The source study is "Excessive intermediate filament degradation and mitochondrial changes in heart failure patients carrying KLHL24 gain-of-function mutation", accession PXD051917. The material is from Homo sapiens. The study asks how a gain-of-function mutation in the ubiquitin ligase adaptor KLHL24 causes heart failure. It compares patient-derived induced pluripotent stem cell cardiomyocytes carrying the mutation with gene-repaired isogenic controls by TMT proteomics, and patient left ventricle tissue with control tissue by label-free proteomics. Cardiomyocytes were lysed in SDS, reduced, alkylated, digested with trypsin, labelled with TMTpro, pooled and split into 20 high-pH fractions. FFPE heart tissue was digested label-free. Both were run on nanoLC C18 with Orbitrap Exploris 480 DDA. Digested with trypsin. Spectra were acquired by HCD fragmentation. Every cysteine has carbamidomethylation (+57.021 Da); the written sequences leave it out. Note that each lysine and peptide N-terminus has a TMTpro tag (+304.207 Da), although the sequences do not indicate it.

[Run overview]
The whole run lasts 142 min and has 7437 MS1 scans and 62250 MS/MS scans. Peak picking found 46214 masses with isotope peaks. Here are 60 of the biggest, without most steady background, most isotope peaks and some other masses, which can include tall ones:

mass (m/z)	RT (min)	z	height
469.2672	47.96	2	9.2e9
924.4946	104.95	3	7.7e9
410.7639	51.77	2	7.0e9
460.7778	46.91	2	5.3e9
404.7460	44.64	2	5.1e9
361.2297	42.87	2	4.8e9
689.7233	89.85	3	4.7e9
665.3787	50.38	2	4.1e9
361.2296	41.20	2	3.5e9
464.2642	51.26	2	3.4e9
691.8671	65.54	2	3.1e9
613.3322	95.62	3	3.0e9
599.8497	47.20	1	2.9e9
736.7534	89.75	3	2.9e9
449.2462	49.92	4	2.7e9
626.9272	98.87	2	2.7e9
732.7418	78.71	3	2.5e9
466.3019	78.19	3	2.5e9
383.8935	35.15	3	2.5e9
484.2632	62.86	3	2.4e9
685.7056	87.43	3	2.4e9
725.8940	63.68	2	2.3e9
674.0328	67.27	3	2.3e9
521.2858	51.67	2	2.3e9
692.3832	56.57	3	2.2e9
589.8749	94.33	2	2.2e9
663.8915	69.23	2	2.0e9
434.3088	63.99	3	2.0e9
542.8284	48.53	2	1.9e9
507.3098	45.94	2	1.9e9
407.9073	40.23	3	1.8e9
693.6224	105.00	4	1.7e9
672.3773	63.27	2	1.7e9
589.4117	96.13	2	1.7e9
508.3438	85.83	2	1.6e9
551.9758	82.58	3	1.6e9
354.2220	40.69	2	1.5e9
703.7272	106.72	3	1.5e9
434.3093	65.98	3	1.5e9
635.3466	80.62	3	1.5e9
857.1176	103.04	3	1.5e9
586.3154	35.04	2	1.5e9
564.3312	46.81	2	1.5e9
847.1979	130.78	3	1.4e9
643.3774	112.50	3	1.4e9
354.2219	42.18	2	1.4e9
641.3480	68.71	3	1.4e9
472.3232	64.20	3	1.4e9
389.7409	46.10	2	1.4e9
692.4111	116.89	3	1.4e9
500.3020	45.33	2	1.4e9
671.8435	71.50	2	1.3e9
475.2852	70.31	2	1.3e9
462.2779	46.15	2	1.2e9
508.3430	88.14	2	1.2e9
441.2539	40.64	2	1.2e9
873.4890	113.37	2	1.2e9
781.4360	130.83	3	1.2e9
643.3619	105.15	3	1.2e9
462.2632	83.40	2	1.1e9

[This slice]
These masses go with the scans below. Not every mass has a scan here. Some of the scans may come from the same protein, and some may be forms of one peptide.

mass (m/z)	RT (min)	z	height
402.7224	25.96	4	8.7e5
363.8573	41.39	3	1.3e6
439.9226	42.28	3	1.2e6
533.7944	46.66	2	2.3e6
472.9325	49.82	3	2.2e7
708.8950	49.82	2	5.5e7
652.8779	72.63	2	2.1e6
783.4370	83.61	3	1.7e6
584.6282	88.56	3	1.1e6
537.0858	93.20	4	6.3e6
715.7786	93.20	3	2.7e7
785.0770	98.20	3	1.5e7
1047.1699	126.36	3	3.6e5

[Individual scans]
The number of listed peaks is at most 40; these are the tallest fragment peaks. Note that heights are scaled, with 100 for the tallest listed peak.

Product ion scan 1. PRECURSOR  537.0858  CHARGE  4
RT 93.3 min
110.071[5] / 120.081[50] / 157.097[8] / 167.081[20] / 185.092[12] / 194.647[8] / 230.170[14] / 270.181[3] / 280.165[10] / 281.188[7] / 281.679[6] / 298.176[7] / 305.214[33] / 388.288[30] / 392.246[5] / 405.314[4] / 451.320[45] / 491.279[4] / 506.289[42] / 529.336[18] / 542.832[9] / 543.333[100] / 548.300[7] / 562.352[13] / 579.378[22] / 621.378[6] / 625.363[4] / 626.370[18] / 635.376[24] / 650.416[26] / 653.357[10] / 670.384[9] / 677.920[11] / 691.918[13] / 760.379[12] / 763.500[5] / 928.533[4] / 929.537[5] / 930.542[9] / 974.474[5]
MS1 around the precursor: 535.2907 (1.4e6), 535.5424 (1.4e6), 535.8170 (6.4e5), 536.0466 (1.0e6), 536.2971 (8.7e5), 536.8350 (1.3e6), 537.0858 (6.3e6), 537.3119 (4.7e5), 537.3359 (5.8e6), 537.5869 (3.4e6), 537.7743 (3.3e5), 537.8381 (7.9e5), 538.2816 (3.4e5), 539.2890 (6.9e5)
Fragment annotation: y1 (451.320), y2 (579.378), y3 (650.416), y4 (763.500), b1 (392.246), b2 (506.289), b3 (653.357), b4^2 (543.333), b6^2 (635.376), b7^2 (691.918), y2-17 (562.352), y2-17^2 (281.679), b6-18^2 (626.370), a3 (625.363), PS-28 internal (157.097), PS-18 internal (167.081), PS internal (185.092), PSL-18 internal (280.165), PSL internal (298.176), imm. F (120.081), intact tag (305.214)
Peptide: SNFKPSLLAQK (0.99)
Source protein: AP-2 complex subunit mu (AP2M1, Q96CW1)

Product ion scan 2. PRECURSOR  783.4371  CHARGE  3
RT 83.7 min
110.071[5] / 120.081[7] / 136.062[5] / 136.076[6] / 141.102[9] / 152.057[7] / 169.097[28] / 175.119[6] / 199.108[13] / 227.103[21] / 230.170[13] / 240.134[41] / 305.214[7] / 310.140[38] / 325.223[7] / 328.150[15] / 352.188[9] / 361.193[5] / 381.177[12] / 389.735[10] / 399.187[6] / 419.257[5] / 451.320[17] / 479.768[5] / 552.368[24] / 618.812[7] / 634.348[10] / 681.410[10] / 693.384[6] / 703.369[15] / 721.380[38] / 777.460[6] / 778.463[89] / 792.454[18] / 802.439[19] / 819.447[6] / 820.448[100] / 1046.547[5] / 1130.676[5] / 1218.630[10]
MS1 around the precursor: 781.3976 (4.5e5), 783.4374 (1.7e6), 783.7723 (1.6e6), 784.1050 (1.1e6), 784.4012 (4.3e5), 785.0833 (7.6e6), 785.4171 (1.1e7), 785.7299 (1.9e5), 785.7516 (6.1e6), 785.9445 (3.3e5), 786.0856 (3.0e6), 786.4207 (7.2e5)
Fragment annotation: y1 (451.320), y2 (552.368), y3 (681.410), y4 (778.463), y4^2 (389.735), y8 (1130.676), b1 (419.257), b3 (634.348), b4 (721.380), b5 (820.448), b7 (1046.547), b9 (1218.630), b4-18 (703.369), b5-18 (802.439), a4 (693.384), a5 (792.454), AP-28 internal (141.102), AP internal (169.097), PE-28 internal (199.108), PE internal (227.103), APA internal (240.134), PET-18 internal (310.140), PET internal (328.150), PETA internal (399.187), intact tag (305.214)
Peptide: NTNSVPETAPAAIPETK (0.99)
Source protein: Double-stranded RNA-specific adenosine deaminase (ADAR, P55265)

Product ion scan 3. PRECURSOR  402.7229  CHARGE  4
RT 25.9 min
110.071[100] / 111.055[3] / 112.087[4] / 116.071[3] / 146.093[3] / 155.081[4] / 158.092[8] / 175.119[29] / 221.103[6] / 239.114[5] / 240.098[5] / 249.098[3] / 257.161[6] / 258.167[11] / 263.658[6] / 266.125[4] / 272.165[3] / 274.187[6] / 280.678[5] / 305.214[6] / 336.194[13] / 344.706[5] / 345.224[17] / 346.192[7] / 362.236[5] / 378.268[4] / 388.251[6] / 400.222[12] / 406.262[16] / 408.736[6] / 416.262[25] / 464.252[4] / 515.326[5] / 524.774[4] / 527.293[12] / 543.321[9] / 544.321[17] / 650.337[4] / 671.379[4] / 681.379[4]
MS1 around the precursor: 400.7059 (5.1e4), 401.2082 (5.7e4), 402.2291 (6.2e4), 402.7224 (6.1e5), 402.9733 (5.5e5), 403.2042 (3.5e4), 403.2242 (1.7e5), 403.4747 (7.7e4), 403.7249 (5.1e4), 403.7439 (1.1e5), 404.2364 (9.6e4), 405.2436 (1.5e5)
Fragment annotation: y1 (175.119), y2 (274.187), y3 (345.224), y4 (416.262), y5 (544.321), y6 (681.379), b1 (406.262), b2 (543.321), b2^2 (272.165), b3 (671.379), b3^2 (336.194), b4^2 (400.222), b5^2 (464.252), y1-17 (158.092), y2-17 (257.161), y5-17 (527.293), a1 (378.268), a2 (515.326), HQ internal (266.125), imm. H (110.071), imm. R-17 (112.087), intact tag (305.214)
Peptide: THQQQHQAAVR (0.99)
Source protein: Zinc finger protein 574 (ZNF574, Q6ZN55)

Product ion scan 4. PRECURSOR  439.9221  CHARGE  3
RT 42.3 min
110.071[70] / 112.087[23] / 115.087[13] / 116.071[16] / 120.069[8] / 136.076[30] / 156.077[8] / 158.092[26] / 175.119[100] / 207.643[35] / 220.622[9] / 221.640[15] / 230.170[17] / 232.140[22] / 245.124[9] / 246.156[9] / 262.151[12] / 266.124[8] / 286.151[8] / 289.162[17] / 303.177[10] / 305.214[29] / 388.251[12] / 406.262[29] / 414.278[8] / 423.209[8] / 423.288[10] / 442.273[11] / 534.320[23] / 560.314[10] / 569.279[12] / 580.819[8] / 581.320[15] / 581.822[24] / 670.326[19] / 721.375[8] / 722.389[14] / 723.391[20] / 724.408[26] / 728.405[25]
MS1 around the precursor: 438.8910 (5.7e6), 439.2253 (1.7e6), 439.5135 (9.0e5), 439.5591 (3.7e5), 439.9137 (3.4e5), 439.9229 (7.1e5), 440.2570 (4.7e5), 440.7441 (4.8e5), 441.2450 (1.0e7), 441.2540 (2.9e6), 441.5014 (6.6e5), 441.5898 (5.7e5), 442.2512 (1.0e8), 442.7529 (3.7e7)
Fragment annotation: y1 (175.119), y2 (262.151), y5 (560.314), y7 (728.405), y1-17 (158.092), y2-17 (245.124), a1 (406.262), imm. R-17 (112.087), intact tag (305.214)
Peptide: ERPAGQLSR (0.98)
Source protein: Segment polarity protein dishevelled homolog DVL-1 (DVL1, O14640)

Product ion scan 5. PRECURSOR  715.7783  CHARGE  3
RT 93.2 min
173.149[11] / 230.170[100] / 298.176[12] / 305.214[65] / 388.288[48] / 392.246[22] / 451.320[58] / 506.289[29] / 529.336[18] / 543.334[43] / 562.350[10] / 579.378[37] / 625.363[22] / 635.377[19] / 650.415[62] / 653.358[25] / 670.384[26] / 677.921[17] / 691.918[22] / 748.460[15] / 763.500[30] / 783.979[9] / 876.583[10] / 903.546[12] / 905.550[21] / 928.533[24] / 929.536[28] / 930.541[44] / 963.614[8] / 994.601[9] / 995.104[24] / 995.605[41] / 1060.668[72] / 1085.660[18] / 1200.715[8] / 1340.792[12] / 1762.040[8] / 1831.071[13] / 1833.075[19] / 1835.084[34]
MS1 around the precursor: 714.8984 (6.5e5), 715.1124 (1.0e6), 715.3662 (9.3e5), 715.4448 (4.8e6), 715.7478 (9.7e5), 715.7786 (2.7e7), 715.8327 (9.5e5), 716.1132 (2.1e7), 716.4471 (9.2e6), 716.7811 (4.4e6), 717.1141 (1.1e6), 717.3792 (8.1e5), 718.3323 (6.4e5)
The same neutral mass as scan 1, at another charge and at about the same time. The peaks in common include scan 1's b3, b4^2, b6^2, b7^2, y1, y2, y3 and y4.
Fragment annotation: y1 (451.320), y2 (579.378), y3 (650.415), y4 (763.500), y5 (876.583), y6 (963.614), y7 (1060.668), b1 (392.246), b2 (506.289), b3 (653.358), b4 (1085.660), b4^2 (543.334), b6^2 (635.377), b7^2 (691.918), b8^2 (748.460), b9^2 (783.979), y2-17 (562.350), a3 (625.363), PSL internal (298.176), intact tag (305.214)
Peptide: SNFKPSLLAQK (0.99)
Source protein: AP-2 complex subunit mu (AP2M1, Q96CW1)

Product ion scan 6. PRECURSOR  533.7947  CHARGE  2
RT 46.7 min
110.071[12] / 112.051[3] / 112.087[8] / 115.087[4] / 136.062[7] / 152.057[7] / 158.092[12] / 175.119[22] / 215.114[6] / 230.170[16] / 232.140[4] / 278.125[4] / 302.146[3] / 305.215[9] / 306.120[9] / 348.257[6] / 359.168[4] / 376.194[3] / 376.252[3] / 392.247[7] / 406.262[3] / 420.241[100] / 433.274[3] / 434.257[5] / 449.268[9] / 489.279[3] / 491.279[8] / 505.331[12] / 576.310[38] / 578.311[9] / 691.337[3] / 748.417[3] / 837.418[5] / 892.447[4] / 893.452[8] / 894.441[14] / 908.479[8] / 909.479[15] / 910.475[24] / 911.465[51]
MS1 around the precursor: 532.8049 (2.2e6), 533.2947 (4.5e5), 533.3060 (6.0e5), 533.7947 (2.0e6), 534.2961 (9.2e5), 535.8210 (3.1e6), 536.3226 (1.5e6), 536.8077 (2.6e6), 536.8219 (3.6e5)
Fragment annotation: y1 (175.119), y2 (232.140), y4 (376.194), y5 (489.279), y6 (576.310), y7 (691.337), b1 (376.252), b2 (491.279), b3 (578.311), b5 (748.417), y1-17 (158.092), y2-17 (215.114), y3-17 (302.146), y4-17 (359.168), a1 (348.257), imm. R-17 (112.087), intact tag (305.215)
Peptide: ADSIGSGR (0.99)
Source protein: Arf-GAP with GTPase, ANK repeat and PH domain-containing protein 1 (AGAP1, Q9UPQ3)

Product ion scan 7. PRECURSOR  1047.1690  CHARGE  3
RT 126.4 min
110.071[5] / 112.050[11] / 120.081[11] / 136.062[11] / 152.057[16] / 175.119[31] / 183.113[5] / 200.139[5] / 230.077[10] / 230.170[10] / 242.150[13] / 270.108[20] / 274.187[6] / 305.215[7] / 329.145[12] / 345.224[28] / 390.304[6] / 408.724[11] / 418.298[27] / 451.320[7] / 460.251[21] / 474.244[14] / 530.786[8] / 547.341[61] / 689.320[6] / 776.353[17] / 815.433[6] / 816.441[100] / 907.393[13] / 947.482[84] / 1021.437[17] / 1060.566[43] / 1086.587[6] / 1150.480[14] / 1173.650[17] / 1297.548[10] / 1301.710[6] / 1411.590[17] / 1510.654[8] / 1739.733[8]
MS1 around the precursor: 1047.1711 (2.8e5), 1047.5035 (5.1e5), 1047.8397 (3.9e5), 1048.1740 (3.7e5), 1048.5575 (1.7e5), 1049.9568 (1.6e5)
Fragment annotation: y1 (175.119), y2 (274.187), y3 (345.224), y4 (460.251), y6 (689.320), y7 (776.353), y8 (907.393), y9 (1021.437), y10 (1150.480), y11 (1297.548), y12 (1411.590), y13 (1510.654), y15 (1739.733), b1 (418.298), b2 (547.341), b5 (816.441), b6 (947.482), b7 (1060.566), b8 (1173.650), b9 (1301.710), a1 (390.304), ND internal (230.077), LQ internal (242.150), PGD internal (270.108), VND internal (329.145), imm. F (120.081), intact tag (305.215)
Peptide: IEPGDMLLQVNDVNFENMSNDDAVR (0.99)
Source protein: Segment polarity protein dishevelled homolog DVL-1 (DVL1, O14640) (or a close relative)

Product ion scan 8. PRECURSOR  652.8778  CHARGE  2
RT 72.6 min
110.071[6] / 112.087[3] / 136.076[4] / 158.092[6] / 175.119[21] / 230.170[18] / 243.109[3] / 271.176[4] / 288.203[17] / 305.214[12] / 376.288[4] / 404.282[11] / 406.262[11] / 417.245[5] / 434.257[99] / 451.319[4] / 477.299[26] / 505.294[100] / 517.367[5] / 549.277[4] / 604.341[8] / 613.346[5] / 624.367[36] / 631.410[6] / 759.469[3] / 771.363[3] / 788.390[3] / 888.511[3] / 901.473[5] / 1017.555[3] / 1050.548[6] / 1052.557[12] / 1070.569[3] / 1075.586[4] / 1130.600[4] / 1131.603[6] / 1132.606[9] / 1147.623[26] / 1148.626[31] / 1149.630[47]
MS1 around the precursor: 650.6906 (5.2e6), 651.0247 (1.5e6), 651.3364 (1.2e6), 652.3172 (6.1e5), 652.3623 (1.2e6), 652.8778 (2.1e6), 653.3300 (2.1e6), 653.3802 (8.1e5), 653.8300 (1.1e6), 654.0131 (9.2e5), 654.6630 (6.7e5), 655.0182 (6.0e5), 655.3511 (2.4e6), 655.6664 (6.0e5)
Fragment annotation: y1 (175.119), y2 (288.203), y3 (417.245), y6 (788.390), y7 (901.473), b1 (404.282), b2 (517.367), b3 (631.410), b4 (759.469), b5 (888.511), b6 (1017.555), y1-17 (158.092), y2-17 (271.176), y6-17 (771.363), a1 (376.288), imm. R-17 (112.087), intact tag (305.214)
Peptide: VINQEELR (0.99)
Source protein: Zinc finger protein 830 (ZNF830, Q96NB3)

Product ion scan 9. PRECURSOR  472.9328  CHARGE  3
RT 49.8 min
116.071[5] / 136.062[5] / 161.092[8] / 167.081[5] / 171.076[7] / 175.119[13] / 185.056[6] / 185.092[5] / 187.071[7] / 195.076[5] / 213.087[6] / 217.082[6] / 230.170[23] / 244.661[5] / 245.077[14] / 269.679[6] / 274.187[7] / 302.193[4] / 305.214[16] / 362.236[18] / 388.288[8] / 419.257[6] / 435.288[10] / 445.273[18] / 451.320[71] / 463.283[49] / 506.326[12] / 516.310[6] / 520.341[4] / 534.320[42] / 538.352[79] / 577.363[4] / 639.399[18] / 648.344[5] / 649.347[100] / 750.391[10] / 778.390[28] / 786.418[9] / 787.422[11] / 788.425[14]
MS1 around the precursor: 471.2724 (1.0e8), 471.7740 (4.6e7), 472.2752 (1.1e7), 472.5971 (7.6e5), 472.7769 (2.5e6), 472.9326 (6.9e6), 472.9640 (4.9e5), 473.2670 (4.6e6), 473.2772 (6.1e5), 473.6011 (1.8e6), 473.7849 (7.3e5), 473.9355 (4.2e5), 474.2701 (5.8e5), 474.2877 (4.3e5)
Fragment annotation: y1 (451.320), y2 (538.352), y2^2 (269.679), y3 (639.399), b1 (362.236), b2 (463.283), b3 (534.320), b4 (649.347), b5 (778.390), y2-18 (520.341), b2-18 (445.273), b3-18 (516.310), a2 (435.288), a3 (506.326), a5 (750.391), AD internal (187.071), DE-28 internal (217.082), DE internal (245.077), intact tag (305.214)
Peptide: GTADETSK (0.99)
Source protein: AP-2 complex subunit mu (AP2M1, Q96CW1)

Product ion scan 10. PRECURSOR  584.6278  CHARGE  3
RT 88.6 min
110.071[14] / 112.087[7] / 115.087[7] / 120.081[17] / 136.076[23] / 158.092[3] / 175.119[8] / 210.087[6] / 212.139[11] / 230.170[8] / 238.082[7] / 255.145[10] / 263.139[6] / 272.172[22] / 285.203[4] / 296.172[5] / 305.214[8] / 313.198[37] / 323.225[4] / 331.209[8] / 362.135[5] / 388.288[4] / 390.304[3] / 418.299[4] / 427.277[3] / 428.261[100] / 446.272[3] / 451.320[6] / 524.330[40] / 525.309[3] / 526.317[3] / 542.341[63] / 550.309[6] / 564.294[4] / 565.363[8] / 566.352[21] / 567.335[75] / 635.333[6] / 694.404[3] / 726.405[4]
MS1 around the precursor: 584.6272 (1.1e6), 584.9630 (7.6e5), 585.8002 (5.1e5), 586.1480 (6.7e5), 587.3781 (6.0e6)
Fragment annotation: y2 (263.139), y6 (726.405), b3 (564.294), b4 (635.333), imm. H (110.071), imm. R-17 (112.087), imm. F (120.081), intact tag (305.214)
Peptide: DGSAFEDGLRHPF (0.50)
Source protein: Double-stranded RNA-specific adenosine deaminase (ADAR, P55265), if the peptide is right

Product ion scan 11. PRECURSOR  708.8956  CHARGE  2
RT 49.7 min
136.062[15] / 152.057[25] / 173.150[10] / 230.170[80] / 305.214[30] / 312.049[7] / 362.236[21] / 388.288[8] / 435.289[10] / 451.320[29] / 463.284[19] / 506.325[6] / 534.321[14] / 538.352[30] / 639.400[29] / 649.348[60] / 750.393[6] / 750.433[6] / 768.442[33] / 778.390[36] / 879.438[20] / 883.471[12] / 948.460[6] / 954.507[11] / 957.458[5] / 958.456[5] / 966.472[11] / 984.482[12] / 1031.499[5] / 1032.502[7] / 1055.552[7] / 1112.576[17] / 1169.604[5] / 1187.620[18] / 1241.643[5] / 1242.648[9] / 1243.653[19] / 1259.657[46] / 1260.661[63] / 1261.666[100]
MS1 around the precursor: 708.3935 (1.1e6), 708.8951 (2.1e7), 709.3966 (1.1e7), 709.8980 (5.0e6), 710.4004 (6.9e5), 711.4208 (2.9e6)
The same neutral mass as scan 9, in a different charge state and at about the same time. Shared peaks include scan 9's b1, b2, b3, b4, b5, y1, y2 and y3.
Fragment annotation: y1 (451.320), y2 (538.352), y3 (639.400), y4 (768.442), y5 (883.471), y6 (954.507), y7 (1055.552), b1 (362.236), b2 (463.284), b3 (534.321), b4 (649.348), b5 (778.390), b6 (879.438), b7 (966.472), y4-18 (750.433), b7-18 (948.460), a2 (435.289), a3 (506.325), a5 (750.393), intact tag (305.214)
Peptide: GTADETSK (0.99)
Source protein: AP-2 complex subunit mu (AP2M1, Q96CW1)

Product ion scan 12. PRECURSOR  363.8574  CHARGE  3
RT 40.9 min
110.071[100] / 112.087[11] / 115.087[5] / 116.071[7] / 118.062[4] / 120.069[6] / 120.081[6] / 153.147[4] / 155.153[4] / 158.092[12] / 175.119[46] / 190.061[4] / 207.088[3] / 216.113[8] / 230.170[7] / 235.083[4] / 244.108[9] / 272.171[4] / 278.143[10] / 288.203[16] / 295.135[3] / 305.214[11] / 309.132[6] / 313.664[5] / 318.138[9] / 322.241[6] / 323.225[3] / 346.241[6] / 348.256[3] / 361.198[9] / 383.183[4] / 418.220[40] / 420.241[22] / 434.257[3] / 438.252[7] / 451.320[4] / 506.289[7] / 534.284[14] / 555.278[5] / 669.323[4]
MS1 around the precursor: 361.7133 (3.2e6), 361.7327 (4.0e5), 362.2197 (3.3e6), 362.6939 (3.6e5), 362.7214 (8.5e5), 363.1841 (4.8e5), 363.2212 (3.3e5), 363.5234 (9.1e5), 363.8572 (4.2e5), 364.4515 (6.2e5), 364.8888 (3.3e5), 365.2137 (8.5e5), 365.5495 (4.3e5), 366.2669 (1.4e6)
Fragment annotation: y1 (175.119), y2 (272.171), y5 (555.278), y5^2 (278.143), y6 (669.323), b1 (420.241), b2 (534.284), y1-17 (158.092), a2 (506.289), imm. R-17 (112.087), intact tag (305.214)
Peptide: DNGEPPR isolated at M+1 (0.75)
Source protein: Protocadherin beta-10 (PCDHB10, Q9UN67) (or a close relative), if the peptide is right

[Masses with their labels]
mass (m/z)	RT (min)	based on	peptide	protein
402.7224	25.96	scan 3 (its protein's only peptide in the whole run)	THQQQHQAAVR	ZNF574 (rests on one peptide)
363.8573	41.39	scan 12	DNGEPPR isolated at M+1 (uncertain)	PCDHB10 (or a close relative), if the peptide is right
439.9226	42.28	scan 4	ERPAGQLSR	DVL1
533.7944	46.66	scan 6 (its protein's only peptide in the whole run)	ADSIGSGR	AGAP1 (rests on one peptide)
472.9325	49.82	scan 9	GTADETSK	AP2M1
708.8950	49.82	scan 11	GTADETSK	AP2M1
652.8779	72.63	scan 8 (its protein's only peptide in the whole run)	VINQEELR	ZNF830 (rests on one peptide)
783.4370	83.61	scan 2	NTNSVPETAPAAIPETK	ADAR
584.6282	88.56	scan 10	DGSAFEDGLRHPF (only a guess)	ADAR, if the peptide is right
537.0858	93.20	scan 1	SNFKPSLLAQK	AP2M1
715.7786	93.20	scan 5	SNFKPSLLAQK	AP2M1
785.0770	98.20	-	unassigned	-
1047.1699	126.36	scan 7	IEPGDMLLQVNDVNFENMSNDDAVR	DVL1 (or a close relative)

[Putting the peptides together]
- Scans 1, 5, 9 and 11: 2 peptides of AP-2 complex subunit mu (AP2M1, Q96CW1). These scans cover residues 228-235 and 309-319 of its 435 residues.
- Scans 4 and 7: 2 peptides of Segment polarity protein dishevelled homolog DVL-1 (DVL1, O14640). These scans cover residues 295-319 and 618-626 of its 695 residues. 1 of the peptides could also come from a close relative.